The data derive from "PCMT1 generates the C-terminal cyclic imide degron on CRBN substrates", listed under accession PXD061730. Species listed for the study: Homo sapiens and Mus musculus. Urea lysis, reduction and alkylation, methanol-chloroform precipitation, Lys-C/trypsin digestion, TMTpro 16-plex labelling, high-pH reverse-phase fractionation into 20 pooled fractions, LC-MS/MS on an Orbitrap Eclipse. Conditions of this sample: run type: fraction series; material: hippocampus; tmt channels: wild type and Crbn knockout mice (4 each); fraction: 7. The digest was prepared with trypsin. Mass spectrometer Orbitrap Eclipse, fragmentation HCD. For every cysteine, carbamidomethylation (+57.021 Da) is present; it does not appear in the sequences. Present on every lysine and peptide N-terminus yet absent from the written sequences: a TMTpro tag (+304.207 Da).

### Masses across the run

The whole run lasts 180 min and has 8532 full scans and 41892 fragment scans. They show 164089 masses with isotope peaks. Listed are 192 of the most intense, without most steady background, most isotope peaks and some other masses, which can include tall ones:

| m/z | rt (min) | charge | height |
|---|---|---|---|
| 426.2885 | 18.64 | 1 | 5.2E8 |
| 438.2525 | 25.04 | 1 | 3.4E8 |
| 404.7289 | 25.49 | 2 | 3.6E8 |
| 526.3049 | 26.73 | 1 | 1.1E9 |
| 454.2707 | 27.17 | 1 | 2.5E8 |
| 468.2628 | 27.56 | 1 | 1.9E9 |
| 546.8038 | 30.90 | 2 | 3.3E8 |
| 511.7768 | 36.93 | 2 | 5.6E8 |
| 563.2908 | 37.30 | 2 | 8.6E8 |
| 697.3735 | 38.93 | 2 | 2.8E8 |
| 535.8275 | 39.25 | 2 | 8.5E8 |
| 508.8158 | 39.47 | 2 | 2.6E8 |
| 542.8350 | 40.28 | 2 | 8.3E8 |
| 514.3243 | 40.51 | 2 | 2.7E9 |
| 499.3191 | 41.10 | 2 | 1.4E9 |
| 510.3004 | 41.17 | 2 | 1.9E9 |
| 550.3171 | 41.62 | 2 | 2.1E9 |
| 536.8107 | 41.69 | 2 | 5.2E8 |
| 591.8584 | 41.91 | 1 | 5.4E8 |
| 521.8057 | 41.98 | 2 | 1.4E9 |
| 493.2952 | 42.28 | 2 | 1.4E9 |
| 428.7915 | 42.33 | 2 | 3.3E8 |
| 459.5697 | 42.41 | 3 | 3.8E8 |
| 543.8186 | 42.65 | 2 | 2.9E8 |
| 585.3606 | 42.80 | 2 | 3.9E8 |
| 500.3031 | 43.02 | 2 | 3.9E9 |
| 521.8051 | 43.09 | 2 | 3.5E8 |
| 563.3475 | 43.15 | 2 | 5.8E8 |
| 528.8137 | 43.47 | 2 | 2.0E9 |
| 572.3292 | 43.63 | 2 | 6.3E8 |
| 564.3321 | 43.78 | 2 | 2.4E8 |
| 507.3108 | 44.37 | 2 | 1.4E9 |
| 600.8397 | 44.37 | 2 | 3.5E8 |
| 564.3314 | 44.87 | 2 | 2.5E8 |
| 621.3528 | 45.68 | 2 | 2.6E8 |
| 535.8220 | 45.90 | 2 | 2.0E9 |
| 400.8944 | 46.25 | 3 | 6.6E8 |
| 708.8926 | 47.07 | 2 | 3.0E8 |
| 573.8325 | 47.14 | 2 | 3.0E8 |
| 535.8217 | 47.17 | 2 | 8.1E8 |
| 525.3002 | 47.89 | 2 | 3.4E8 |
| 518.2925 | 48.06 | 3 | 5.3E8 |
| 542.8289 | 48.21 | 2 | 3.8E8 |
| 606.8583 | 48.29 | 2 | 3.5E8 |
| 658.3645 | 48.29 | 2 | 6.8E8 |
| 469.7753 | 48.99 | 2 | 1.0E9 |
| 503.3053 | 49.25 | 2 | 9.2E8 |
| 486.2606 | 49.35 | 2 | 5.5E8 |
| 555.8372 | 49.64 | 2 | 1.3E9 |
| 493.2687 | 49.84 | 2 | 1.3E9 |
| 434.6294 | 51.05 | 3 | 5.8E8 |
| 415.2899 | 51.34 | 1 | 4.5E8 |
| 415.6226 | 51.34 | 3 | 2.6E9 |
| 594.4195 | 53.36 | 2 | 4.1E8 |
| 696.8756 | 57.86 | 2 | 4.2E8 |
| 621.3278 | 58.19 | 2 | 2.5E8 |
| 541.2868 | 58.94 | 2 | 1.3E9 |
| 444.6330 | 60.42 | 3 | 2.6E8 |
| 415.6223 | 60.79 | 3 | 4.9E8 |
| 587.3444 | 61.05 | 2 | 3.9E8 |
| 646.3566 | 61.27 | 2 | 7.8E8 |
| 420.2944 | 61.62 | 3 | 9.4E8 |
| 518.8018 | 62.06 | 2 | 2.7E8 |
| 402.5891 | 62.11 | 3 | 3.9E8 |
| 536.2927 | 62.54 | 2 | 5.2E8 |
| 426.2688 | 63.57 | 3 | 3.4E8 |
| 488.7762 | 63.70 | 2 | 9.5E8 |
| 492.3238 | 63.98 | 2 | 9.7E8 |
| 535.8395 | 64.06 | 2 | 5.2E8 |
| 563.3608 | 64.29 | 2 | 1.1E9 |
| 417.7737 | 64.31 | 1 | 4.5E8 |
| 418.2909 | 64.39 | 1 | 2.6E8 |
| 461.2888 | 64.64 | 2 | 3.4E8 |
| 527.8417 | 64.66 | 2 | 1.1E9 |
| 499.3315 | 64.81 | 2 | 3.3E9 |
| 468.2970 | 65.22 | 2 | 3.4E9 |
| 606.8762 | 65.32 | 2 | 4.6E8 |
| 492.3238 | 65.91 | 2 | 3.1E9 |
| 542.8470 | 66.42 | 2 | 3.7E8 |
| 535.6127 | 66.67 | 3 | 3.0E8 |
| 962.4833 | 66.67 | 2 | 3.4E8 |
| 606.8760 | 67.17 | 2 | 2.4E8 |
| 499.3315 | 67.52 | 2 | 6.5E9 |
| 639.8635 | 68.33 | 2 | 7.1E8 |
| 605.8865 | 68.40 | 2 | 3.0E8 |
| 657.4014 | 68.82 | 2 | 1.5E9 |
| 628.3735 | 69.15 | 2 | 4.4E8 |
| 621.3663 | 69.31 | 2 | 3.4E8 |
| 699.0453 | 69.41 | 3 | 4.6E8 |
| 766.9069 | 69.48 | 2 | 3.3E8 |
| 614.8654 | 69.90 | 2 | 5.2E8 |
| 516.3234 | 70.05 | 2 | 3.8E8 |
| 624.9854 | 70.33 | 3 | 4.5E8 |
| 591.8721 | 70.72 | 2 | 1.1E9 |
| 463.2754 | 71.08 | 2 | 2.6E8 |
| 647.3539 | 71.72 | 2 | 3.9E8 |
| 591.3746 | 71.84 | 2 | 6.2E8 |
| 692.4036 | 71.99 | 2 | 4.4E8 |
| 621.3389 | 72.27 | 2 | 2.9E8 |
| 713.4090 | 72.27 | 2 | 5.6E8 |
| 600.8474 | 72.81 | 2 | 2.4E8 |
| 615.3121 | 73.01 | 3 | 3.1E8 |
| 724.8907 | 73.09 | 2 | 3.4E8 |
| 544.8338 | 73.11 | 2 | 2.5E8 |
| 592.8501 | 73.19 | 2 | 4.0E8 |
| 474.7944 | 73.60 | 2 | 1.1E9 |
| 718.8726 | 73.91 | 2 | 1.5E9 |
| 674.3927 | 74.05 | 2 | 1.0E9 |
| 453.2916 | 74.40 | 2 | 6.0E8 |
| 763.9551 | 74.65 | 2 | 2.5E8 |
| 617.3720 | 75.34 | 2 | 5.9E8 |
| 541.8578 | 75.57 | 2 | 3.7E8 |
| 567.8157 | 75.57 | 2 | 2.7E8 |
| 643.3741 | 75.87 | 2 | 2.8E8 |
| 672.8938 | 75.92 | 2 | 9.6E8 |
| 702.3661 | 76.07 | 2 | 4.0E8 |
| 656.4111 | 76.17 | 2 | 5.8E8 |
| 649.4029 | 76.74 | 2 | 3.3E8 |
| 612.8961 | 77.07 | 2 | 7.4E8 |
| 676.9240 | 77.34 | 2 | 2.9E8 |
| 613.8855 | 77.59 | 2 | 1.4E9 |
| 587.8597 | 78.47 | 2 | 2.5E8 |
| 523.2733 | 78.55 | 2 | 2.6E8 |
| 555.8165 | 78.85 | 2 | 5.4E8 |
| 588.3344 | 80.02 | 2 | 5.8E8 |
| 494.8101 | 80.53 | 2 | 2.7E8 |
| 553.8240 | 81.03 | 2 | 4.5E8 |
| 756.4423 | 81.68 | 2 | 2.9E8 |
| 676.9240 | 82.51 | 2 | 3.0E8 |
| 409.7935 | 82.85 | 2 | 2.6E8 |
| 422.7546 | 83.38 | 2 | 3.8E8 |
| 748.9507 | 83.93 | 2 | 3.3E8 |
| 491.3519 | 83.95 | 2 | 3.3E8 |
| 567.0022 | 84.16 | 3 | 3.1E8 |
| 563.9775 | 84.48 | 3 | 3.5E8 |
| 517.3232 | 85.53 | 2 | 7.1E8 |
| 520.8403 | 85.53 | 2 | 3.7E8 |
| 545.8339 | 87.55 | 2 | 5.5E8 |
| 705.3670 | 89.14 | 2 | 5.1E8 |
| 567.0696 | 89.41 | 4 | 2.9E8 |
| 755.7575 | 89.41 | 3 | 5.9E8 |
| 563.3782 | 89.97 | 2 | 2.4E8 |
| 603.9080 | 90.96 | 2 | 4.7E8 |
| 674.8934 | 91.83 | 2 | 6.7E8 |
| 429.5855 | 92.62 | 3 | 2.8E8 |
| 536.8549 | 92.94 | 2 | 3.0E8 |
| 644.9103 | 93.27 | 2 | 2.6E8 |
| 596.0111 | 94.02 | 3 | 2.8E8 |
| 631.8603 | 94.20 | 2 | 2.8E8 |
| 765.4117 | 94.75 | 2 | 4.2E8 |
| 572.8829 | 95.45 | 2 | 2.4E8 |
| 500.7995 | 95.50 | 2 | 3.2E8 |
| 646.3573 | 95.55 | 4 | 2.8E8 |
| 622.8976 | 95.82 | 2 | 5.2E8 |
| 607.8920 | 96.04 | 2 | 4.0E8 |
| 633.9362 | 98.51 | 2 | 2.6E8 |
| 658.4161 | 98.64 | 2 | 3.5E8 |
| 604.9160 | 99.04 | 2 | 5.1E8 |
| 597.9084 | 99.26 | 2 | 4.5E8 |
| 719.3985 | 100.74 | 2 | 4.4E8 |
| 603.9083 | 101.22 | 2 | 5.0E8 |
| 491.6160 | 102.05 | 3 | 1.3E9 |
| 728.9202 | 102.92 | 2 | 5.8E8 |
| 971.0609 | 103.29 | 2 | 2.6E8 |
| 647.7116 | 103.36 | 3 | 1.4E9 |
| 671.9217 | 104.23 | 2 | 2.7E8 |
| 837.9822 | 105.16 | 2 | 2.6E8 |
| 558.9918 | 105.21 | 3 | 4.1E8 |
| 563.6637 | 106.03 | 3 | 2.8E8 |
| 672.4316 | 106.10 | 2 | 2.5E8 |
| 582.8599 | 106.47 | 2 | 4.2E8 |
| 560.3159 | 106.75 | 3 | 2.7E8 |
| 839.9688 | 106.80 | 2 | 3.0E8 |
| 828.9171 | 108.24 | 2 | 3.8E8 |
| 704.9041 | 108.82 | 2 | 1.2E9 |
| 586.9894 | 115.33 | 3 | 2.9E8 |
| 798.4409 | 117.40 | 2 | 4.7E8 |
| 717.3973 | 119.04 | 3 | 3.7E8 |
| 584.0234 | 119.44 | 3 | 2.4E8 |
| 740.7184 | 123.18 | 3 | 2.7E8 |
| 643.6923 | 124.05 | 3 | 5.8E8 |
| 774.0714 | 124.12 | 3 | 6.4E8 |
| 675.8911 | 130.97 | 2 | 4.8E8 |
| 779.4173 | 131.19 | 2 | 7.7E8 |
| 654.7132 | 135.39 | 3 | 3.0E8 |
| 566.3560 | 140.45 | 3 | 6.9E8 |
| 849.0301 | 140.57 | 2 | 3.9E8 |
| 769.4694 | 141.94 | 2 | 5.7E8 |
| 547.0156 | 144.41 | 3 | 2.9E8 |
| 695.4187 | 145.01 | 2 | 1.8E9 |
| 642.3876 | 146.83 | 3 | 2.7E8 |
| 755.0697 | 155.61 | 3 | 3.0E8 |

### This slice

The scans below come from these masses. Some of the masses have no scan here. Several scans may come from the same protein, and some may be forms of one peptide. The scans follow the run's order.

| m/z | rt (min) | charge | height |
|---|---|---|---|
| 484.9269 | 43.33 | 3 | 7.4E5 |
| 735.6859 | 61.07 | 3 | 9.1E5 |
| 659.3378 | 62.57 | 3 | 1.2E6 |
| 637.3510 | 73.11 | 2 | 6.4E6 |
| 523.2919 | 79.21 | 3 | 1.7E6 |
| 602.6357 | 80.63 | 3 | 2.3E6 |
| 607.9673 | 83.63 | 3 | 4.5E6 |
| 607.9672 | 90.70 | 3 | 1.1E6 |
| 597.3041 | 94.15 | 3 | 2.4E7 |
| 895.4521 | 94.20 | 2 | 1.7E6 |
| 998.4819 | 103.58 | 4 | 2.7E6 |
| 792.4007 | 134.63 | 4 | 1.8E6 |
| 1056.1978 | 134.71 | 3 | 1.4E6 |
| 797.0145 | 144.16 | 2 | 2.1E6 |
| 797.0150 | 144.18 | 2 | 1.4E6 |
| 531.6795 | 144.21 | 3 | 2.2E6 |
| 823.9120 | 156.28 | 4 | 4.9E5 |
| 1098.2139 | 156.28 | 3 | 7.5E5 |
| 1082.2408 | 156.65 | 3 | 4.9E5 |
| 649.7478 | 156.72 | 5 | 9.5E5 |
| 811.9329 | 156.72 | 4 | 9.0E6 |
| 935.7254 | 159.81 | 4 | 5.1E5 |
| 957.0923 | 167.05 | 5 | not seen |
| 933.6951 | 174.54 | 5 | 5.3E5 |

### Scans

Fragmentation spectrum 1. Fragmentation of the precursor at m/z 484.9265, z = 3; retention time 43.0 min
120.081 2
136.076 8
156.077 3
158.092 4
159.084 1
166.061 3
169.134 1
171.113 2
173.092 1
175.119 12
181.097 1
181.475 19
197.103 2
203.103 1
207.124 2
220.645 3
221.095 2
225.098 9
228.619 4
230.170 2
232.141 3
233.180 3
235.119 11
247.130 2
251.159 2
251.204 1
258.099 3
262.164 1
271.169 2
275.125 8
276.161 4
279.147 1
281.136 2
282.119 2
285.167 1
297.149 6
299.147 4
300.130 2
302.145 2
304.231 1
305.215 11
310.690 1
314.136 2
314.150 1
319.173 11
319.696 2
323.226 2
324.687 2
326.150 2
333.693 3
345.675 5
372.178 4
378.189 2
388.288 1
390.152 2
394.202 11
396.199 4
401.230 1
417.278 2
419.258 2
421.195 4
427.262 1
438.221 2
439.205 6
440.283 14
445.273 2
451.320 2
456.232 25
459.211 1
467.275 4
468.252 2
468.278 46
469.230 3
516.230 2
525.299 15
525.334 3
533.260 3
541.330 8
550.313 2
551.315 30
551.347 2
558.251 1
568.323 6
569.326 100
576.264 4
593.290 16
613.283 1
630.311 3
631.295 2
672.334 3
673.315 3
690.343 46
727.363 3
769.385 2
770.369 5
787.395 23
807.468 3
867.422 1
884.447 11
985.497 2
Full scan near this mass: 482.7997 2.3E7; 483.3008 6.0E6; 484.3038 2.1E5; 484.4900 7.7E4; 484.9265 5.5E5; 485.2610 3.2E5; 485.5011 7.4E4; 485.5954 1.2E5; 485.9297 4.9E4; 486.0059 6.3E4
Ions assigned:
Y immonium: 136.076
y1-NH3: 158.092
y1: 175.119
int. HS-CO: 197.103
int. PH-CO: 207.124
int. HS: 225.098
y4²⁺: 228.619
y2: 232.141
int. PH: 235.119
int. HH-CO: 247.130
int. HH: 275.125
int. HSG: 282.119
y5²⁺: 297.149
y3-NH3: 302.145
intact tag: 305.215
y3: 319.173
y6²⁺: 345.675
int. PHH: 372.178
y7²⁺: 394.202
y4-H2O: 438.221
y4-NH3: 439.205
a1: 440.283
y4: 456.232
int. PHHS: 459.211
b1: 468.278
int. PPHH: 469.230
int. PHHSG: 516.230
a2: 541.330
b2-H2O: 551.315
b2: 569.326
y5-NH3: 576.264
y5: 593.290
int. PPHHSG: 613.283
y6-H2O: 672.334
y6-NH3: 673.315
y6: 690.343
y7-H2O: 769.385
y7-NH3: 770.369
y7: 787.395
y8-NH3: 867.422
y8: 884.447
y9: 985.497
Putative peptide: YTPPPHHSGR, 0.99
From: NADH dehydrogenase [ubiquinone] iron-sulfur protein 5 (Ndufs5, Q99LY9)

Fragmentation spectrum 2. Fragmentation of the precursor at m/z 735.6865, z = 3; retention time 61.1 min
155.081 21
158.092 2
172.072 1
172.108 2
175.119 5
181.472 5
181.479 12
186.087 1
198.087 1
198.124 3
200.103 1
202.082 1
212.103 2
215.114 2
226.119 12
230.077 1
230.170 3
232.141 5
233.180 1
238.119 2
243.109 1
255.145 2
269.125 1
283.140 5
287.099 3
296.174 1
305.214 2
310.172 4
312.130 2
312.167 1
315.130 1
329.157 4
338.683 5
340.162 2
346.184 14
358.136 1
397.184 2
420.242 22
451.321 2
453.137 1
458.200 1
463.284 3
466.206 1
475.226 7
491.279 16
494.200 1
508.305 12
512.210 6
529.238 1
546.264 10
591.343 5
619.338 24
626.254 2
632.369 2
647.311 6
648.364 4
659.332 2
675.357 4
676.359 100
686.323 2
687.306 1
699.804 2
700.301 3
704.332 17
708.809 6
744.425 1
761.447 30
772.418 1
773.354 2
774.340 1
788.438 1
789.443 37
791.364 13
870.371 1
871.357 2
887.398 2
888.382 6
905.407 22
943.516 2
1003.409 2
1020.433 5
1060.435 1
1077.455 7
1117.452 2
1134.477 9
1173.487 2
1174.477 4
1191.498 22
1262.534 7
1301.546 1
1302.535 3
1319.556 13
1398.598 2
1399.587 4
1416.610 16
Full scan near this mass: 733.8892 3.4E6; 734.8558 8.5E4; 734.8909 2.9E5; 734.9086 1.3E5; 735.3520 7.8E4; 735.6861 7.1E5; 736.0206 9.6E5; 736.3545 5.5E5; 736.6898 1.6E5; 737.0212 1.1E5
Ions assigned:
int. PG: 155.081
y1-NH3: 158.092
int. NG: 172.072
int. AQ-CO: 172.108
y1: 175.119
int. QG: 186.087
int. AQ: 200.103
int. NS: 202.082
y2-NH3: 215.114
int. PGA: 226.119
int. DN: 230.077
y2: 232.141
y4²⁺: 238.119
int. GAGG: 243.109
int. PGAG: 283.140
int. GDN: 287.099
intact tag: 305.214
int. AEN: 315.130
y3-NH3: 329.157
int. PGAGG: 340.162
y3: 346.184
int. PGAGGG: 397.184
b1: 420.242
y4-NH3: 458.200
a2: 463.284
y4: 475.226
b2: 491.279
y5-NH3: 529.238
y5: 546.264
a3: 591.343
b3: 619.338
y6: 647.311
a4: 648.364
b4-NH3: 659.332
b4: 676.359
y7-H2O: 686.323
y7-NH3: 687.306
y16-H2O²⁺: 699.804
y16-NH3²⁺: 700.301
y7: 704.332
y16²⁺: 708.809
a5: 761.447
b5-NH3: 772.418
y8-H2O: 773.354
y8-NH3: 774.340
b5: 789.443
y8: 791.364
y9-H2O: 887.398
y9-NH3: 888.382
y9: 905.407
b7: 943.516
y10-NH3: 1003.409
y10: 1020.433
y11-NH3: 1060.435
y11: 1077.455
y12-NH3: 1117.452
y12: 1134.477
y13-H2O: 1173.487
y13-NH3: 1174.477
y13: 1191.498
y14: 1262.534
y15-H2O: 1301.546
y15-NH3: 1302.535
y15: 1319.556
y16-H2O: 1398.598
y16-NH3: 1399.587
y16: 1416.610
Putative peptide: DAQGLPGAGGGDNSGTAENGR, 0.99
From: R3H domain-containing protein 2 (R3hdm2, Q80TM6)

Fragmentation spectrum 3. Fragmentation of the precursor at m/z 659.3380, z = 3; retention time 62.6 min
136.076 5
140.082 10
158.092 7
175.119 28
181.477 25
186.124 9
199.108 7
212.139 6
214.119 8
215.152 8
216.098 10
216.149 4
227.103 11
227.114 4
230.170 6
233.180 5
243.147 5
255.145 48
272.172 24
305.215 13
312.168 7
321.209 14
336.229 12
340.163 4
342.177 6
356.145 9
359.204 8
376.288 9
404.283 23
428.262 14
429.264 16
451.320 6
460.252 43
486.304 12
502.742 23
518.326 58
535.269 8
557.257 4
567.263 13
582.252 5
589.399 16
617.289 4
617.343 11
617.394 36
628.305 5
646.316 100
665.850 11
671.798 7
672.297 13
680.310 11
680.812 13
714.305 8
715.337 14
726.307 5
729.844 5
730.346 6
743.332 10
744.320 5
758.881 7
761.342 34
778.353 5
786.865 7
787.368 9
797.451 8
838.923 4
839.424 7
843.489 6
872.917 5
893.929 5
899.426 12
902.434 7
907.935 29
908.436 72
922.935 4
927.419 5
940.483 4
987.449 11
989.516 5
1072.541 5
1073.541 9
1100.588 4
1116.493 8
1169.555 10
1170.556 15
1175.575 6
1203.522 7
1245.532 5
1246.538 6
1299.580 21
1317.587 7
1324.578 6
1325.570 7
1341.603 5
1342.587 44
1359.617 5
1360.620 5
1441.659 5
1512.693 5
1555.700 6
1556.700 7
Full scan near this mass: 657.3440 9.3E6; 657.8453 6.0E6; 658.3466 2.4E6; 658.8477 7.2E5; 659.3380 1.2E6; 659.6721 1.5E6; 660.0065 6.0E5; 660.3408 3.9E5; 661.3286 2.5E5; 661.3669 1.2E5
Ions assigned:
y1-NH3: 158.092
y1: 175.119
int. NV-CO: 186.124
int. PE-CO: 199.108
int. NV: 214.119
int. PE: 227.103
y2-NH3: 255.145
y2: 272.172
intact tag: 305.215
y3-NH3: 342.177
int. PEE: 356.145
y3: 359.204
a1: 376.288
b1: 404.283
y4: 460.252
y9²⁺: 502.742
b2: 518.326
y10²⁺: 567.263
a3: 589.399
b3: 617.394
y6-H2O: 628.305
y6: 646.316
b9²⁺: 665.850
y12-NH3²⁺: 671.798
y12²⁺: 680.310
y12²⁺ isotope: 680.812
int. PEESRN[Deamidated]: 714.305
y13²⁺: 729.844
y13²⁺ isotope: 730.346
y7-H2O: 743.332
y7-NH3: 744.320
b11²⁺: 758.881
y7: 761.342
y14-NH3²⁺: 778.353
y14²⁺: 786.865
y14²⁺ isotope: 787.368
b5: 843.489
y8-H2O: 899.426
y9-NH3: 987.449
y10-NH3: 1116.493
y11-NH3: 1245.532
y11-NH3 isotope: 1246.538
y12-H2O: 1341.603
y12-NH3: 1342.587
y12: 1359.617
y12 isotope: 1360.620
y13-NH3: 1441.659
y14-NH3: 1555.700
y14-NH3 isotope: 1556.700
Putative peptide: VNVPEESRN[Deamidated]GETSPR, 0.99
From: Gamma-adducin (Add3, Q9QYB5)

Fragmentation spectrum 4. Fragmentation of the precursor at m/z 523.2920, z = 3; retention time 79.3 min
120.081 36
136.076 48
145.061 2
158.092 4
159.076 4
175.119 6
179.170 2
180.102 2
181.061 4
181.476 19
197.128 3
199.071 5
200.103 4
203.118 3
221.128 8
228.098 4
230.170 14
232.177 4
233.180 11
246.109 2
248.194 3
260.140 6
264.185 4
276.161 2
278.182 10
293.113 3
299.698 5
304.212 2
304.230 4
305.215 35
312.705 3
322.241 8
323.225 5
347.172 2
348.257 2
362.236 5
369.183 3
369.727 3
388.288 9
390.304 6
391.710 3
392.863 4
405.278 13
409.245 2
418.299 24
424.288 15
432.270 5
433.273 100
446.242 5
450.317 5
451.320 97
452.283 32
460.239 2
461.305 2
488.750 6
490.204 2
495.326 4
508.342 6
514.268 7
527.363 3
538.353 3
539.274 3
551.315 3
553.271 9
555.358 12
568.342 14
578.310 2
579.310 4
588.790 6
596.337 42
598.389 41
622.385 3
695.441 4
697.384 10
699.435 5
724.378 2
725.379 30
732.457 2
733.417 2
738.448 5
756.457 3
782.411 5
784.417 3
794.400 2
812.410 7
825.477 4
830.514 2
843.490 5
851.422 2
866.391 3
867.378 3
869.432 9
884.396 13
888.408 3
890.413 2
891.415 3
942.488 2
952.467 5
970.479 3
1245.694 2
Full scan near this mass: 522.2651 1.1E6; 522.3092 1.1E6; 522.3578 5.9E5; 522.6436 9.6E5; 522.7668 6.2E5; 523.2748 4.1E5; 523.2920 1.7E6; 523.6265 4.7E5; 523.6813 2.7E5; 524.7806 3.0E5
Ions assigned:
F immonium: 120.081
Y immonium: 136.076
int. SG: 145.061
int. GT: 159.076
int. SGT-H2O: 228.098
int. SGT: 246.109
int. YE: 293.113
y2²⁺: 299.698
intact tag: 305.215
y4-H2O²⁺: 369.727
a1: 405.278
b1: 433.273
y1: 451.320
a2: 568.342
b2-NH3: 579.310
b2: 596.337
y2: 598.389
a3: 697.384
y3: 699.435
b3: 725.379
y4-H2O: 738.448
y4: 756.457
a4: 784.417
b4-H2O: 794.400
b4: 812.410
y5-H2O: 825.477
y5: 843.490
b5-H2O: 851.422
b5: 869.432
a6: 942.488
b6-H2O: 952.467
b6: 970.479
Putative peptide: QYESGTFK, 0.99
From: Uridine 5'-monophosphate synthase (Umps, P13439)

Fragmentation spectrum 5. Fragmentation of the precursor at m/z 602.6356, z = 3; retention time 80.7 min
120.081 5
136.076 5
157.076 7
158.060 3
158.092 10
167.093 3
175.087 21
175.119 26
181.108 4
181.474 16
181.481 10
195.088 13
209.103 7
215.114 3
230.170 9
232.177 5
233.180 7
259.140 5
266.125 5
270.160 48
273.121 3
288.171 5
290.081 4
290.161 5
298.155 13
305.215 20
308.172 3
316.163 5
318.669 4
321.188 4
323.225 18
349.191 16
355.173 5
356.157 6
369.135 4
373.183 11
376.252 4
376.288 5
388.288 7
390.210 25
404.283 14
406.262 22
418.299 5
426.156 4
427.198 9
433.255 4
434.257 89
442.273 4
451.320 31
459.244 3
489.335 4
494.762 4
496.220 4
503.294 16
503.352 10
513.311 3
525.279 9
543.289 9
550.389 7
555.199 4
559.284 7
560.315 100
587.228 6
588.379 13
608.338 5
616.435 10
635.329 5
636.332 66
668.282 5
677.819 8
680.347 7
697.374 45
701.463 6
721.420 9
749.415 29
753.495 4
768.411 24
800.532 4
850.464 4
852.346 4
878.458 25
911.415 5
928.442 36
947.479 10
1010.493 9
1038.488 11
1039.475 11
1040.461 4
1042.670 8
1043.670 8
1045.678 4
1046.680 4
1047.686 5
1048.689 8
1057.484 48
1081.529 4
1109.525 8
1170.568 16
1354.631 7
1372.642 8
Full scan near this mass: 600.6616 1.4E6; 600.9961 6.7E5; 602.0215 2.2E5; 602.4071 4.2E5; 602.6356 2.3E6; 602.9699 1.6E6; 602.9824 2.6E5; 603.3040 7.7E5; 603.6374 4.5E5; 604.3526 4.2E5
Ions assigned:
y1-NH3: 158.092
int. HG-CO: 167.093
y1: 175.119
int. AH-CO: 181.108
int. HG: 195.088
int. AH: 209.103
y2-NH3: 259.140
int. AHG: 266.125
int. EC: 290.081
intact tag: 305.215
int. HGI: 308.172
y3-NH3: 316.163
y7²⁺: 349.191
int. CAH: 369.135
y4-NH3: 373.183
y4: 390.210
a1: 406.262
int. CAHG: 426.156
b1: 434.257
y5: 503.294
y6-NH3: 543.289
y6: 560.315
a2: 608.338
b2: 636.332
y12-H2O²⁺: 677.819
y7-NH3: 680.347
y7: 697.374
a3: 721.420
b3: 749.415
y8: 768.411
a4: 850.464
b4: 878.458
y9-NH3: 911.415
y9: 928.442
a5: 1010.493
b5: 1038.488
y10-H2O: 1039.475
y10-NH3: 1040.461
y10: 1057.484
a6: 1081.529
b6: 1109.525
y11: 1170.568
y12-H2O: 1354.631
y12: 1372.642
Putative peptide: EW[Oxidation]IECAHGIGGTR, 0.90
From: NADH dehydrogenase [ubiquinone] iron-sulfur protein 5 (Ndufs5, Q99LY9)

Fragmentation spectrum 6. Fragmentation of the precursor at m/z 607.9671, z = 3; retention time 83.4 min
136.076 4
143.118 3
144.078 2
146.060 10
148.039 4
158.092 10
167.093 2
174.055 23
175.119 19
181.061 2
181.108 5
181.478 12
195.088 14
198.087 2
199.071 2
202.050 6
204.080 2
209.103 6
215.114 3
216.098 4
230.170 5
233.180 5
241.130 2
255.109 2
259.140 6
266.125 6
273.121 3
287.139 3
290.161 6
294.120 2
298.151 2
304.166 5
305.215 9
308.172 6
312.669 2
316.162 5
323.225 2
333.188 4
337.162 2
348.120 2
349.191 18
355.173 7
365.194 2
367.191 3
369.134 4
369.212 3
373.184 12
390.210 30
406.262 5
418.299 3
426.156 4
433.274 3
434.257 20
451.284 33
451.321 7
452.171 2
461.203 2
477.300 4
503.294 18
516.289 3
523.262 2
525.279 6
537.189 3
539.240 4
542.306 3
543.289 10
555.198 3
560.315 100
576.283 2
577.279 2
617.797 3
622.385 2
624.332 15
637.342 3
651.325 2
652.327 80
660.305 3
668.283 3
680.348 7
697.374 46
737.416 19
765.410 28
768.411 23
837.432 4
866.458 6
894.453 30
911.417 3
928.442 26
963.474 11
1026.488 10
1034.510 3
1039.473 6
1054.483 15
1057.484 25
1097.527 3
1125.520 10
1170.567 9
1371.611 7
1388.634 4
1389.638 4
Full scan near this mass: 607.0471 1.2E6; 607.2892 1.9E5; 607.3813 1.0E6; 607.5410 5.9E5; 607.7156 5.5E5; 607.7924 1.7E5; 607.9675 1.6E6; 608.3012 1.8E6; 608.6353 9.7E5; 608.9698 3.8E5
Compared with scan 5, this peptide measures about 15.99 Da heavier. Recurring here: scan 5's y5, y6, y7, y7²⁺, y8, y9, y10 and y11. Shifted by that mass: that scan's b2 to 652.327, b3 to 765.410, b4 to 894.453, b5 to 1054.483, b6 to 1125.520.
Ions assigned:
y1-NH3: 158.092
int. HG-CO: 167.093
y1: 175.119
int. AH-CO: 181.108
int. HG: 195.088
int. GGT-H2O: 198.087
int. AH: 209.103
int. GGT: 216.098
y2-NH3: 259.140
int. AHG: 266.125
intact tag: 305.215
int. HGI: 308.172
y3-NH3: 316.162
y3: 333.188
y7²⁺: 349.191
int. HGIG: 365.194
int. CAH: 369.134
y4-NH3: 373.184
y4: 390.210
a1: 406.262
int. CAHG: 426.156
b1: 434.257
int. W[Dioxidation]IE: 461.203
y5: 503.294
y6-H2O: 542.306
y6-NH3: 543.289
y6: 560.315
y11-NH3²⁺: 577.279
a2: 624.332
b2: 652.327
b8²⁺: 660.305
y7-NH3: 680.348
y7: 697.374
a3: 737.416
b3: 765.410
y8: 768.411
a4: 866.458
b4: 894.453
y9-NH3: 911.417
y9: 928.442
a5: 1026.488
y10-H2O: 1039.473
b5: 1054.483
y10: 1057.484
a6: 1097.527
b6: 1125.520
y11: 1170.567
y12-NH3: 1371.611
y12: 1388.634
y12 isotope: 1389.638
Putative peptide: EW[Dioxidation]IECAHGIGGTR, 0.90
From: NADH dehydrogenase [ubiquinone] iron-sulfur protein 5 (Ndufs5, Q99LY9)

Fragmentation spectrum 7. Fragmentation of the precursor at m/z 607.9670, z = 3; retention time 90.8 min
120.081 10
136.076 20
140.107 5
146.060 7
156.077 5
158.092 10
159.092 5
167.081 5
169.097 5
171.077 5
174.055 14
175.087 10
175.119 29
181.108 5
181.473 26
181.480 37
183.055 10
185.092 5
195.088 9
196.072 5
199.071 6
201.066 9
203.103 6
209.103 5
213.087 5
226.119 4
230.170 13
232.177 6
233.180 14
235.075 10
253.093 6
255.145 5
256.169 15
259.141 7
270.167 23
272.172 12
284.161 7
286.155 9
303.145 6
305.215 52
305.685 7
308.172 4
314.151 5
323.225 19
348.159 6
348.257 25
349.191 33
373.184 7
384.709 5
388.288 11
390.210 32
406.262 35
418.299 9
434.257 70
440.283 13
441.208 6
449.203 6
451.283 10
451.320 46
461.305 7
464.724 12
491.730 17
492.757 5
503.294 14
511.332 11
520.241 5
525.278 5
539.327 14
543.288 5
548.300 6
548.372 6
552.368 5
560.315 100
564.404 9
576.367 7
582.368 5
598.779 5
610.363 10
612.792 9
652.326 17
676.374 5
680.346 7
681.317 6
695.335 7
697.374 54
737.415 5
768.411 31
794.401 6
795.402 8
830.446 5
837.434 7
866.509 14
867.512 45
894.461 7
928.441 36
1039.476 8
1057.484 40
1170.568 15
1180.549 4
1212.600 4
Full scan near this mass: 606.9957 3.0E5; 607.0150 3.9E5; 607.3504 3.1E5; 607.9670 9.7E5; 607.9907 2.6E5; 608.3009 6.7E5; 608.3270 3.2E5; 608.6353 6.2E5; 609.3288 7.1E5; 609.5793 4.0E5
Same precursor as scan 6, but 7 min later. Shared peaks include that scan's y5, y6, y7, y7²⁺, y8, y9, y10 and y11.
Ions assigned:
y1-NH3: 158.092
W immonium: 159.092
y1: 175.119
int. AH-CO: 181.108
int. HG: 195.088
int. AH: 209.103
y2-NH3: 259.141
intact tag: 305.215
int. HGI: 308.172
y7²⁺: 349.191
y4-NH3: 373.184
y8²⁺: 384.709
y4: 390.210
a1: 406.262
b1: 434.257
y9²⁺: 464.724
y5: 503.294
y10-H2O²⁺: 520.241
y6-NH3: 543.288
y6: 560.315
b2: 652.326
y7-NH3: 680.346
y7: 697.374
a3: 737.415
y8: 768.411
b4: 894.461
y9: 928.441
y10-H2O: 1039.476
y10: 1057.484
y11: 1170.568
Putative peptide: EW[Dioxidation]IECAHGIGGTR, 0.90
From: NADH dehydrogenase [ubiquinone] iron-sulfur protein 5 (Ndufs5, Q99LY9)

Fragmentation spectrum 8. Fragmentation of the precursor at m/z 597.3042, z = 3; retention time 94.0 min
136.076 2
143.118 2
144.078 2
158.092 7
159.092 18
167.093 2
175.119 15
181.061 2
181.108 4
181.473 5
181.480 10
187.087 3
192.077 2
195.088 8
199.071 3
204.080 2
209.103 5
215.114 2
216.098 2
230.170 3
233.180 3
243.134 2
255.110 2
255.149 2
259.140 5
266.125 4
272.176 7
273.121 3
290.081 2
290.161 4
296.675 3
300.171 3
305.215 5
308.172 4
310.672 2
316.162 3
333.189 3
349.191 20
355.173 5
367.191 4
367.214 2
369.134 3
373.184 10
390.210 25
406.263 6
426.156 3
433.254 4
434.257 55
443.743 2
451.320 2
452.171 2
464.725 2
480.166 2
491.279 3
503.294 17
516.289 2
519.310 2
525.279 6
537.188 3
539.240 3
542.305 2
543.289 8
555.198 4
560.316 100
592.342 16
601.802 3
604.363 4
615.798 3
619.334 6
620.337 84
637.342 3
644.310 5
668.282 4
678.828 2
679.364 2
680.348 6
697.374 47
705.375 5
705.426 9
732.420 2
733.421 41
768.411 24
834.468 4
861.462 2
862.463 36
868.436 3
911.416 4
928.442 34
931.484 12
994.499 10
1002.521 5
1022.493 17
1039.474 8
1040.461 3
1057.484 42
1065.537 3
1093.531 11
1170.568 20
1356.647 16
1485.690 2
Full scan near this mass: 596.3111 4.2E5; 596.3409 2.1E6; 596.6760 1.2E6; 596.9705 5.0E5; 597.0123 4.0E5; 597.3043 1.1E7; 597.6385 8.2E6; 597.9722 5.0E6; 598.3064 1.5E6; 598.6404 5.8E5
Against scan 5, this peptide measures about 15.99 Da lighter. The peaks in common include scan 5's y5, y6, y7, y7²⁺, y8, y9, y10 and y11. Shifted by that mass: scan 5's b2 to 620.337, b3 to 733.421, b4 to 862.463, b5 to 1022.493, b6 to 1093.531.
Ions assigned:
y1-NH3: 158.092
W immonium: 159.092
int. HG-CO: 167.093
y1: 175.119
int. AH-CO: 181.108
int. HG: 195.088
int. AH: 209.103
int. GGT: 216.098
int. IE: 243.134
y2-NH3: 259.140
int. AHG: 266.125
int. WI-CO: 272.176
int. EC: 290.081
int. WI: 300.171
intact tag: 305.215
int. HGI: 308.172
y3-NH3: 316.162
y3: 333.189
y7²⁺: 349.191
int. CAH: 369.134
y4-NH3: 373.184
y4: 390.210
a1: 406.263
int. CAHG: 426.156
b1: 434.257
y9²⁺: 464.725
y5: 503.294
y6-H2O: 542.305
y6-NH3: 543.289
y6: 560.316
a2: 592.342
b7²⁺: 615.798
b2: 620.337
b8²⁺: 644.310
y12²⁺: 678.828
y7-H2O: 679.364
y7-NH3: 680.348
y7: 697.374
a3: 705.426
b3: 733.421
y8: 768.411
a4: 834.468
b4: 862.463
y9-NH3: 911.416
y9: 928.442
a5: 994.499
b5: 1022.493
y10-H2O: 1039.474
y10-NH3: 1040.461
y10: 1057.484
a6: 1065.537
b6: 1093.531
y11: 1170.568
y12: 1356.647
Putative peptide: EWIECAHGIGGTR, 0.99
From: NADH dehydrogenase [ubiquinone] iron-sulfur protein 5 (Ndufs5, Q99LY9)

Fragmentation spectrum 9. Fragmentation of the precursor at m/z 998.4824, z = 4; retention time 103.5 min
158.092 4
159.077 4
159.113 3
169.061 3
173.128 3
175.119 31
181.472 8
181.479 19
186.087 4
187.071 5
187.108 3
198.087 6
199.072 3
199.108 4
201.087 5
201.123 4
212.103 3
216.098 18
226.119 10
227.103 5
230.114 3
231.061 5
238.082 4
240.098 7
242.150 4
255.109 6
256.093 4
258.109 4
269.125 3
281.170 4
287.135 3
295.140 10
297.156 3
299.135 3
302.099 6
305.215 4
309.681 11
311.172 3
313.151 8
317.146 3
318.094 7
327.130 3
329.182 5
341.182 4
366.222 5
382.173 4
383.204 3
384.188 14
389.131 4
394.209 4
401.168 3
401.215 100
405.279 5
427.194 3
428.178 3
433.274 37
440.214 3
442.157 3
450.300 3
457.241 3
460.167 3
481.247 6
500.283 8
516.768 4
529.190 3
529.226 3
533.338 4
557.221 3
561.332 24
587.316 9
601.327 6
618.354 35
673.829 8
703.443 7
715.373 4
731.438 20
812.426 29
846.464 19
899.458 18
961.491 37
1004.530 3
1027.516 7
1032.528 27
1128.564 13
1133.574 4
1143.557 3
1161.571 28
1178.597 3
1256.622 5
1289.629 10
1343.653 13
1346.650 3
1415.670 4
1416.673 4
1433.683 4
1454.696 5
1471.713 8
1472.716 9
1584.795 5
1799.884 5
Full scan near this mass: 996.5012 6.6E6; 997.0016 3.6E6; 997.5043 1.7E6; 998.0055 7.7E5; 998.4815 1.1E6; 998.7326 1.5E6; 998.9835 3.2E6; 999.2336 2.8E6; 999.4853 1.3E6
Ions assigned:
y1-NH3: 158.092
int. AS: 159.077
int. SV-CO: 159.113
int. SL-CO: 173.128
y1: 175.119
int. QG: 186.087
int. DA: 187.071
int. SV: 187.108
int. SQ-H2O: 198.087
int. PE-CO: 199.108
int. AE: 201.087
int. SL: 201.123
int. QT-H2O: 212.103
int. SQ: 216.098
int. PQ: 226.119
int. PE: 227.103
int. QT: 230.114
int. DD: 231.061
int. EQ-H2O: 240.098
int. QI: 242.150
int. EQ: 258.109
y2-NH3: 287.135
int. QSP-H2O: 295.140
int. SQT-H2O: 299.135
int. DDA: 302.099
intact tag: 305.215
int. SQI-H2O: 311.172
int. QSP: 313.151
int. SQT: 317.146
int. SDD: 318.094
int. SQI: 329.182
y3-H2O: 383.204
y3-NH3: 384.188
int. SDDA: 389.131
int. GLDD: 401.168
y3: 401.215
a1: 405.279
b1: 433.274
int. SQIQ: 457.241
y4: 500.283
a2: 533.338
b2: 561.332
y5: 587.316
b3-NH3: 601.327
b3: 618.354
a4: 703.443
y6: 715.373
b4: 731.438
y7: 812.426
b5: 846.464
y8: 899.458
b6: 961.491
a7: 1004.530
y9: 1027.516
b7: 1032.528
y10: 1128.564
a8: 1133.574
b8-H2O: 1143.557
b8: 1161.571
y11: 1256.622
b9: 1289.629
y12: 1343.653
b10: 1346.650
y27²⁺: 1415.670
b11: 1433.683
y13-NH3: 1454.696
y13: 1471.713
y13 isotope: 1472.716
y14: 1584.795
y16: 1799.884
Putative peptide: QQGLDDAEQGSLSDDAASVSQIQSQTQSPQSVPER, 0.99
From: Gamma-adducin (Add3, Q9QYB5)

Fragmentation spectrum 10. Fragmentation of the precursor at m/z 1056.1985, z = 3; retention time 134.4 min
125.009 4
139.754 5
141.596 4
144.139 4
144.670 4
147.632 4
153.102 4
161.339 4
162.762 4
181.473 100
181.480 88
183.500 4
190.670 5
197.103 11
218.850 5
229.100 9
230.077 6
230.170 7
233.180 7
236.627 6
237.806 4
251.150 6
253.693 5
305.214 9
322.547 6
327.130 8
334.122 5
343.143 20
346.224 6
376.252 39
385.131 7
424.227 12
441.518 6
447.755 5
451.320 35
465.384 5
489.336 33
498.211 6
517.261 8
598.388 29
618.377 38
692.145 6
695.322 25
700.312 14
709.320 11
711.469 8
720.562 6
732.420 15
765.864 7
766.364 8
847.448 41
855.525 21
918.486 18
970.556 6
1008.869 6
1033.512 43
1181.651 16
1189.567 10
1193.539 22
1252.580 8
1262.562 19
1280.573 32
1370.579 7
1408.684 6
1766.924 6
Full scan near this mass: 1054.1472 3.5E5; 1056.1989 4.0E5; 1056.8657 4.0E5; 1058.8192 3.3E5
Ions assigned:
int. PM: 229.100
int. ND: 230.077
int. HL: 251.150
intact tag: 305.214
int. PND: 327.130
int. PMN: 343.143
b1: 376.252
int. CSH: 385.131
y1: 451.320
b2: 489.336
int. CSHL: 498.211
y2: 598.388
b3: 618.377
b10-H2O²⁺: 700.312
b10²⁺: 709.320
y3: 711.469
b4: 732.420
b11²⁺: 765.864
b11²⁺ isotope: 766.364
b5: 847.448
y5: 855.525
b6: 918.486
y6: 970.556
b7: 1033.512
y8: 1181.651
b8: 1193.539
a9: 1252.580
b9-H2O: 1262.562
b9: 1280.573
Putative peptide: ALENDADCSHLLPMNPNDGSLFK, 0.99
From: Plastin-1 (Pls1, Q3V0K9)

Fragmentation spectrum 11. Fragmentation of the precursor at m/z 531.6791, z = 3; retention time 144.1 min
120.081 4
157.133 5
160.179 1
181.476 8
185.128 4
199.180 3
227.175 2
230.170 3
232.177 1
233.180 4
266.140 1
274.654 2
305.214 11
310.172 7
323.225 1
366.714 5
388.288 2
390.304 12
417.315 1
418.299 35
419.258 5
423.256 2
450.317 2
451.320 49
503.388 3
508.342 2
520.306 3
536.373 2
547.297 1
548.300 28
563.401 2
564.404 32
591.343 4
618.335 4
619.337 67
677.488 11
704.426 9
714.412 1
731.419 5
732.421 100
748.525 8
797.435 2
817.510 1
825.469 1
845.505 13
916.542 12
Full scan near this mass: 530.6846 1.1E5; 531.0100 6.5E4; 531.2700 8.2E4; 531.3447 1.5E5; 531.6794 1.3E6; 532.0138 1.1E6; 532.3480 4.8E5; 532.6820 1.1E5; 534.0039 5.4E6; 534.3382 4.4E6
Ions assigned:
int. AL-CO: 157.133
int. AL: 185.128
int. LI-CO: 199.180
int. LI: 227.175
intact tag: 305.214
b1: 419.258
y1: 451.320
a2: 520.306
b2: 548.300
y2: 564.404
a3: 591.343
b3: 619.337
y3: 677.488
a4: 704.426
b4-H2O: 714.412
b4: 732.421
y4: 748.525
a5: 817.510
b5: 845.505
b6: 916.542
Putative peptide: NEALIALLK, 0.99
From: Plastin-1 (Pls1, Q3V0K9)

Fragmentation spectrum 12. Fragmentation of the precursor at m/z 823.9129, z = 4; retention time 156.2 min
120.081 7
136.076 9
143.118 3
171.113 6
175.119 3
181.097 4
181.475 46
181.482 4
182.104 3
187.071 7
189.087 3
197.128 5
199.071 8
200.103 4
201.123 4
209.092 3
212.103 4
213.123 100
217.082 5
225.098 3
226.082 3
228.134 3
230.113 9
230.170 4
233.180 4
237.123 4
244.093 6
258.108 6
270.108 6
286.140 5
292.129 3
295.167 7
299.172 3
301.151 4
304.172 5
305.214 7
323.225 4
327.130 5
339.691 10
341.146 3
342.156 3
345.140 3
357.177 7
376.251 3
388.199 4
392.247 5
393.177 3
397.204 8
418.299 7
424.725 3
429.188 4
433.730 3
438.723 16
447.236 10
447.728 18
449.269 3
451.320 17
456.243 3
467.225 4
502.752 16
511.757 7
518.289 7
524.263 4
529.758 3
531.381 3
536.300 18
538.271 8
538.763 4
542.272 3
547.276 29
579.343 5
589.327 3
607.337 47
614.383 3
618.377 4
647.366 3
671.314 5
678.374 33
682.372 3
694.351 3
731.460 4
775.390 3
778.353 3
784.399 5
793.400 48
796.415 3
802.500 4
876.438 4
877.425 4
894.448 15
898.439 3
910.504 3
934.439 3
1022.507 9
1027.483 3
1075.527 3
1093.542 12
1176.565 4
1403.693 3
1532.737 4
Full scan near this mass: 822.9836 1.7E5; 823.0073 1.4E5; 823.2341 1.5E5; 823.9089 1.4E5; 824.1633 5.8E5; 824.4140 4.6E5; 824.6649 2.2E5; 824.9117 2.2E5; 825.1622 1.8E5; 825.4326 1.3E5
Ions assigned:
F immonium: 120.081
Y immonium: 136.076
int. AV-CO: 143.118
int. AV: 171.113
int. AD: 187.071
int. DT-CO: 189.087
int. DT-H2O: 199.071
int. QA: 200.103
int. VT: 201.123
int. TQ-H2O: 212.103
y2: 213.123
int. DT: 217.082
int. HS: 225.098
int. NE-H2O: 226.082
int. LN: 228.134
int. TQ: 230.113
int. NE: 244.093
int. AAD: 258.108
int. VAD: 286.140
int. YQ: 292.129
int. QAV: 299.172
int. TQA: 301.151
intact tag: 305.214
int. DTQ-H2O: 327.130
int. NEP: 341.146
int. GFH: 342.156
int. DTQ: 345.140
int. ELN: 357.177
b1: 392.247
int. TYQ: 393.177
int. GFHS: 429.188
b2: 449.269
int. HSIE: 467.225
b3-H2O: 518.289
b3: 536.300
a4: 579.343
b4-H2O: 589.327
b4: 607.337
b5: 678.374
b6-H2O: 775.390
b6: 793.400
b7-H2O: 876.438
b7: 894.448
b8: 1022.507
b9-H2O: 1075.527
b9: 1093.542
Putative peptide: SGSAADTQAVADAVTYQLGFHSIELNEPP, 0.90
From: Proteasome subunit beta type-6 (Psmb6, Q60692)

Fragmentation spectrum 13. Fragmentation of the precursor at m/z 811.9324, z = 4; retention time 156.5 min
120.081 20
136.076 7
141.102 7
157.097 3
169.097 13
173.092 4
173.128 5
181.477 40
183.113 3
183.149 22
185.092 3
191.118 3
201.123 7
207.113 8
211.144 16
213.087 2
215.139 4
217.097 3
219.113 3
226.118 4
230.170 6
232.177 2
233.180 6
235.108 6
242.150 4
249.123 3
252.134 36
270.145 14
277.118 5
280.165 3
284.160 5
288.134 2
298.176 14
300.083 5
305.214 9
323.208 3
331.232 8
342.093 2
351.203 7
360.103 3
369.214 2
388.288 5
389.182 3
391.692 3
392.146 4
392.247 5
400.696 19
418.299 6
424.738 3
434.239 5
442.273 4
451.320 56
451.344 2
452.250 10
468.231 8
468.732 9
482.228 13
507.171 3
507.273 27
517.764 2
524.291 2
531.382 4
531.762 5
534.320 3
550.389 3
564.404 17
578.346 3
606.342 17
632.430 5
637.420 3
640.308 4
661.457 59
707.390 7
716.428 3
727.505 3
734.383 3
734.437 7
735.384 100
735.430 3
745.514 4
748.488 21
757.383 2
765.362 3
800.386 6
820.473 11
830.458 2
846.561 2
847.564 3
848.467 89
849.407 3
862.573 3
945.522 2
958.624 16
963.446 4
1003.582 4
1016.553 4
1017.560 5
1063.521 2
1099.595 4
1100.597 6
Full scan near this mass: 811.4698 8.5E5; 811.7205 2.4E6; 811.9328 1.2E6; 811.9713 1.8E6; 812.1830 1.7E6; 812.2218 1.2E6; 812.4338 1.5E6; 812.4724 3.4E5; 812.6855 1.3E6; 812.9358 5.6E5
Ions assigned:
F immonium: 120.081
int. PA-CO: 141.102
int. SP-CO: 157.097
int. PA: 169.097
int. AT: 173.092
int. TV-CO: 173.128
int. TV-H2O: 183.113
int. IP-CO: 183.149
int. SP: 185.092
int. AF-CO: 191.118
int. TV: 201.123
int. FS-CO: 207.113
int. IP: 211.144
int. FS-H2O: 217.097
int. AF: 219.113
int. FS: 235.108
int. FE-CO: 249.123
int. PAT-H2O: 252.134
int. PAT: 270.145
int. FE: 277.118
int. PLS-H2O: 280.165
int. PLS: 298.176
intact tag: 305.214
y3²⁺: 331.232
int. EDD-H2O: 342.093
int. EDD: 360.103
int. PATV: 369.214
int. FED: 392.146
b1: 392.247
y1: 451.320
int. FEDD: 507.171
b2: 507.273
y2: 564.404
a3: 578.346
b3: 606.342
y3: 661.457
a4: 707.390
b4: 735.384
y4: 748.488
a5: 820.473
b5-H2O: 830.458
b5: 848.467
b6: 945.522
y6: 958.624
b7: 1016.553
b8-H2O: 1099.595
Putative peptide: SDVEIPATVTAFSFEDDSAPLSPLK, 0.99
From: Gamma-adducin (Add3, Q9QYB5)

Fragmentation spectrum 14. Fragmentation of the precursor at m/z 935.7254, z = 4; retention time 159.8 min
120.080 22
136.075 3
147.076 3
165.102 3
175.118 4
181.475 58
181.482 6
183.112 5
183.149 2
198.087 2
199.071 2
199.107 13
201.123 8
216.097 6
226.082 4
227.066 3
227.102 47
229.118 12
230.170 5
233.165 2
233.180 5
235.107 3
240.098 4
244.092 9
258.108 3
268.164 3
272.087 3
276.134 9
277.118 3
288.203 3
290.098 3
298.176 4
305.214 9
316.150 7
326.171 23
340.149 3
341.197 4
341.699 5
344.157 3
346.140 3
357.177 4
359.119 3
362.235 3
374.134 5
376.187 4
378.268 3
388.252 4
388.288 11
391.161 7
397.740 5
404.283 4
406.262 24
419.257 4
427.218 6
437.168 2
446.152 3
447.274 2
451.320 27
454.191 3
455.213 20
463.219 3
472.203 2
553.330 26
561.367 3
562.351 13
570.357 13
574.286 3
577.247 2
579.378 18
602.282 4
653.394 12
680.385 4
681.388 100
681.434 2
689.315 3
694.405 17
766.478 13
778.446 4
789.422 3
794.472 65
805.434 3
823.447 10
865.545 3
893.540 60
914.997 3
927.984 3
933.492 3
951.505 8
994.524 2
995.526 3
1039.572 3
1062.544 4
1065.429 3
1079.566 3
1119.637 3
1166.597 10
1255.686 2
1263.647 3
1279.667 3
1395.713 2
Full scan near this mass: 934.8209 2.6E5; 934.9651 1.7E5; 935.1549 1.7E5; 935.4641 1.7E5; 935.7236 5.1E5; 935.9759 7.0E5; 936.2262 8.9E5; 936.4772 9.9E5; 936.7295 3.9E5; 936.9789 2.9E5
Ions assigned:
F immonium: 120.080
int. IS-H2O: 183.112
int. SQ-H2O: 198.087
int. PE-CO: 199.107
int. IS: 201.123
int. SQ: 216.097
int. PE: 227.102
int. EV: 229.118
int. FS: 235.107
int. QE-H2O: 240.098
int. QD: 244.092
int. QE: 258.108
int. SSD-H2O: 272.087
int. FQ: 276.134
int. EF: 277.118
int. SSD: 290.098
intact tag: 305.214
int. SDL: 316.150
int. VPE: 326.171
int. SQQ: 344.157
int. QDI: 357.177
int. VEF: 376.187
a1: 378.268
int. FQD: 391.161
b1: 406.262
y1: 451.320
int. PEVE: 455.213
int. VEFS: 463.219
b2: 553.330
y2-H2O: 561.367
y2-NH3: 562.351
y2: 579.378
int. PEVEF: 602.282
a3: 653.394
b3: 681.388
int. PEVEFS: 689.315
y3: 694.405
a4: 766.478
b4: 794.472
y4-H2O: 805.434
y4: 823.447
a5: 865.545
b5: 893.540
y5-H2O: 933.492
y5: 951.505
y6-NH3: 1062.544
y6: 1079.566
b7: 1119.637
y7: 1166.597
Putative peptide: TFQIVPEVEFSSSSDLFQDISQQEDQK, 0.99
From: Phosphatase and actin regulator 4 (Phactr4, Q501J7)

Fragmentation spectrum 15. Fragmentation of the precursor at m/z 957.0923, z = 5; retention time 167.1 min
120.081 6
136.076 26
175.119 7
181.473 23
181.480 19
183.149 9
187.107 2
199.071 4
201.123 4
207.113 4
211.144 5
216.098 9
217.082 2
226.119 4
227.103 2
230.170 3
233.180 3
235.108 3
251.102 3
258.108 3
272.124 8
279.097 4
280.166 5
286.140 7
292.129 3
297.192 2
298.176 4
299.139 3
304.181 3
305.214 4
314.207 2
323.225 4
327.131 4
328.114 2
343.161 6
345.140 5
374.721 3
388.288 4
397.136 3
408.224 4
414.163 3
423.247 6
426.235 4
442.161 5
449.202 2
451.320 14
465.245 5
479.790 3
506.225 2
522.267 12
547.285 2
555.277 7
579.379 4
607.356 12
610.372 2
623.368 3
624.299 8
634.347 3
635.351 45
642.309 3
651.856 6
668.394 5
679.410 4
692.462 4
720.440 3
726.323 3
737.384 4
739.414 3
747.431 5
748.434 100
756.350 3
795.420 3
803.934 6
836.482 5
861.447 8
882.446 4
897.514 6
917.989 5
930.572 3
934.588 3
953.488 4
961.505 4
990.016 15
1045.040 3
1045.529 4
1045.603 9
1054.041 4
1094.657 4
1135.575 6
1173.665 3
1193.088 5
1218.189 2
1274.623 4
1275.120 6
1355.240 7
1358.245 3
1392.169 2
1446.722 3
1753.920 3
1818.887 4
Ions assigned:
Y immonium: 136.076
int. LP-CO: 183.149
int. ES-H2O: 199.071
int. IS: 201.123
int. AY-CO: 207.113
int. LP: 211.144
int. SQ: 216.098
int. ES: 217.082
int. AY: 235.108
int. YD-CO: 251.102
int. QE: 258.108
int. GDV: 272.124
int. YD: 279.097
int. PIS-H2O: 280.166
int. LGD: 286.140
int. YQ: 292.129
int. PIS: 298.176
intact tag: 305.214
int. SLI: 314.207
int. SQE-H2O: 327.131
int. GDVA: 343.161
int. SQE: 345.140
int. PISQ: 426.235
int. YYD: 442.161
int. DVAY: 449.202
y1: 451.320
b1: 465.245
b2: 522.267
int. PISQE: 555.277
y2: 579.379
a3: 607.356
y7²⁺: 610.372
b3: 635.351
int. PISQES: 642.309
y3: 692.462
a4: 720.440
y9²⁺: 739.414
b4: 748.434
y10-NH3²⁺: 795.420
y10²⁺: 803.934
y11²⁺: 861.447
y12²⁺: 917.989
y5: 934.588
parent-H2O⁵⁺: 953.488
y13²⁺: 961.505
y14²⁺: 990.016
y15-H2O²⁺: 1045.040
y15-NH3²⁺: 1045.529
b7: 1045.603
y15²⁺: 1054.041
y16²⁺: 1135.575
b8: 1173.665
y17²⁺: 1193.088
y18²⁺: 1274.623
y18²⁺ isotope: 1275.120
Putative peptide: CGILPISQESLILGDVAYYDYQGSLDEEEERIELQK, 0.99
From: Gamma-adducin (Add3, Q9QYB5)

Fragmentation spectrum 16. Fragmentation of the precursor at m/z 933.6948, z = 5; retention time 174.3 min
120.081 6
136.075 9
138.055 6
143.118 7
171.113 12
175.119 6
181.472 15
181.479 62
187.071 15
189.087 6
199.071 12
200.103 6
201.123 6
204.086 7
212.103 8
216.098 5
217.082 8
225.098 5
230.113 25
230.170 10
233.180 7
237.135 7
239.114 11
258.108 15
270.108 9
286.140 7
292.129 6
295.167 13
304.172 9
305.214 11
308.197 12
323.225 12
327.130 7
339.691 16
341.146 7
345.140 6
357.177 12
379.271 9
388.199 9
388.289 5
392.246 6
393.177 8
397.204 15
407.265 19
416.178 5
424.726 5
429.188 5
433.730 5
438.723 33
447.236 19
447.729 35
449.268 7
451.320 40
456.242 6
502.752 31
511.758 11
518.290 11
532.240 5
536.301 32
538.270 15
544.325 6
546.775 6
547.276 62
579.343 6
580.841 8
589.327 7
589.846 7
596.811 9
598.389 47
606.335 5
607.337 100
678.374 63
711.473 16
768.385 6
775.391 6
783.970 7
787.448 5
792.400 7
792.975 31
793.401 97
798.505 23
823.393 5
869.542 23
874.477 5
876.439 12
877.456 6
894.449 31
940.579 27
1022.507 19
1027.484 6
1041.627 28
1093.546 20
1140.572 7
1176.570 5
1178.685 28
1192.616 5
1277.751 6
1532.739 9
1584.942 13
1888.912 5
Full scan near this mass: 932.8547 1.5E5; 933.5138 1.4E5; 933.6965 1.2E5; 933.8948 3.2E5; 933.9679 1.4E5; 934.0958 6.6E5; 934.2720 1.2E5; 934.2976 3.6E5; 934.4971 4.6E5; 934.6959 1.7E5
Against scan 12, this peptide measures about 1371.82 Da heavier. Recurring here: that scan's b2, b3, b4, b5, b6, b7, b8 and b9. Shifted by that mass: that scan's y2 to 1584.942 (y12 here).
Ions assigned:
F immonium: 120.081
Y immonium: 136.075
int. AV-CO: 143.118
int. AV: 171.113
int. AD: 187.071
int. DT-CO: 189.087
int. DT-H2O: 199.071
int. QA: 200.103
int. VT: 201.123
int. TQ-H2O: 212.103
int. GSA: 216.098
int. DT: 217.082
int. HS: 225.098
int. TQ: 230.113
int. VH: 237.135
int. HT: 239.114
int. AAD: 258.108
int. VAD: 286.140
int. YQ: 292.129
intact tag: 305.214
int. PPL: 308.197
int. DTQ-H2O: 327.130
int. NEP: 341.146
int. DTQ: 345.140
int. ELN: 357.177
b1: 392.246
int. TYQ: 393.177
int. PPLV: 407.265
int. ADTQ: 416.178
int. GFHS: 429.188
b2: 449.268
y1: 451.320
b3-H2O: 518.290
b3: 536.301
int. PPLVH: 544.325
a4: 579.343
y8-H2O²⁺: 580.841
b4-H2O: 589.327
y8²⁺: 589.846
y2: 598.389
b4: 607.337
b5: 678.374
y3: 711.473
b6-H2O: 775.391
y12-H2O²⁺: 783.970
y12²⁺: 792.975
b6: 793.401
y4: 798.505
y5: 869.542
b7-H2O: 876.439
b7: 894.449
y6: 940.579
b8: 1022.507
y7: 1041.627
b9: 1093.546
y8: 1178.685
b10: 1192.616
y9: 1277.751
y12: 1584.942
Putative peptide: SGSAADTQAVADAVTYQLGFHSIELNEPPLVHTAASLFK, 0.99
From: Proteasome subunit beta type-6 (Psmb6, Q60692)

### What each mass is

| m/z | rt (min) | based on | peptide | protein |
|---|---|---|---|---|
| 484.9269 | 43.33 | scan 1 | YTPPPHHSGR | Ndufs5 |
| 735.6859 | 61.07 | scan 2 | DAQGLPGAGGGDNSGTAENGR | R3hdm2 |
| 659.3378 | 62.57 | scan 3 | VNVPEESRN[Deamidated]GETSPR | Add3 |
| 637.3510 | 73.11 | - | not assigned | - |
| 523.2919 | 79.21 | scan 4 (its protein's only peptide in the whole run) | QYESGTFK | Umps (rests on one peptide) |
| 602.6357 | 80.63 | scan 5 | EW[Oxidation]IECAHGIGGTR | Ndufs5 |
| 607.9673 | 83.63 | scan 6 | EW[Dioxidation]IECAHGIGGTR | Ndufs5 |
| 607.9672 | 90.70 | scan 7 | EW[Dioxidation]IECAHGIGGTR | Ndufs5 |
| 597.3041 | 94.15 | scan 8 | EWIECAHGIGGTR | Ndufs5 |
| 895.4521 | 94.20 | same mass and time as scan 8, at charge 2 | EWIECAHGIGGTR | Ndufs5 |
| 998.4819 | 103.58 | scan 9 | QQGLDDAEQGSLSDDAASVSQIQSQTQSPQSVPER | Add3 |
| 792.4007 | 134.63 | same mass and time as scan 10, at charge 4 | ALENDADCSHLLPMNPNDGSLFK | Pls1 |
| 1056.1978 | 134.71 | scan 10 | ALENDADCSHLLPMNPNDGSLFK | Pls1 |
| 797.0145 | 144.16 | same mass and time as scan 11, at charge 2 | NEALIALLK | Pls1 |
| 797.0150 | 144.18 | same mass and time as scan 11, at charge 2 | NEALIALLK | Pls1 |
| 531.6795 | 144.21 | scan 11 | NEALIALLK | Pls1 |
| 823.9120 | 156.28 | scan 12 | SGSAADTQAVADAVTYQLGFHSIELNEPP | Psmb6 |
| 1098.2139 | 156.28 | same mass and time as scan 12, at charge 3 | SGSAADTQAVADAVTYQLGFHSIELNEPP | Psmb6 |
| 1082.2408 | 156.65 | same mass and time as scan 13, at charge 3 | SDVEIPATVTAFSFEDDSAPLSPLK | Add3 |
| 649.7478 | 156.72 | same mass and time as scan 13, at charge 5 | SDVEIPATVTAFSFEDDSAPLSPLK | Add3 |
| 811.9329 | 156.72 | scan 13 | SDVEIPATVTAFSFEDDSAPLSPLK | Add3 |
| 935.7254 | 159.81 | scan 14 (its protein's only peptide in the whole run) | TFQIVPEVEFSSSSDLFQDISQQEDQK | Phactr4 (rests on one peptide) |
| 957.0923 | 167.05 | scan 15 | CGILPISQESLILGDVAYYDYQGSLDEEEERIELQK | Add3 |
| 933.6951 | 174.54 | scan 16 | SGSAADTQAVADAVTYQLGFHSIELNEPPLVHTAASLFK | Psmb6 |

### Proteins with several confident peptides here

- Scans 1, 5, 6, 7 and 8: 2 peptides of NADH dehydrogenase [ubiquinone] iron-sulfur protein 5 (Ndufs5, Q99LY9). These scans cover residues 39-51 and 92-101 of its 106 residues.
- Scans 3, 9, 13 and 15: 4 peptides of Gamma-adducin (Add3, Q9QYB5). These scans cover residues 245-280, 402-426, 449-463 and 573-607 of its 706 residues.
- Scans 10 and 11: 2 peptides of Plastin-1 (Pls1, Q3V0K9). These scans cover residues 135-157 and 247-255 of its 630 residues.
- Scans 12 and 16: 2 peptides of Proteasome subunit beta type-6 (Psmb6, Q60692). These scans cover residues 79-117 of its 238 residues.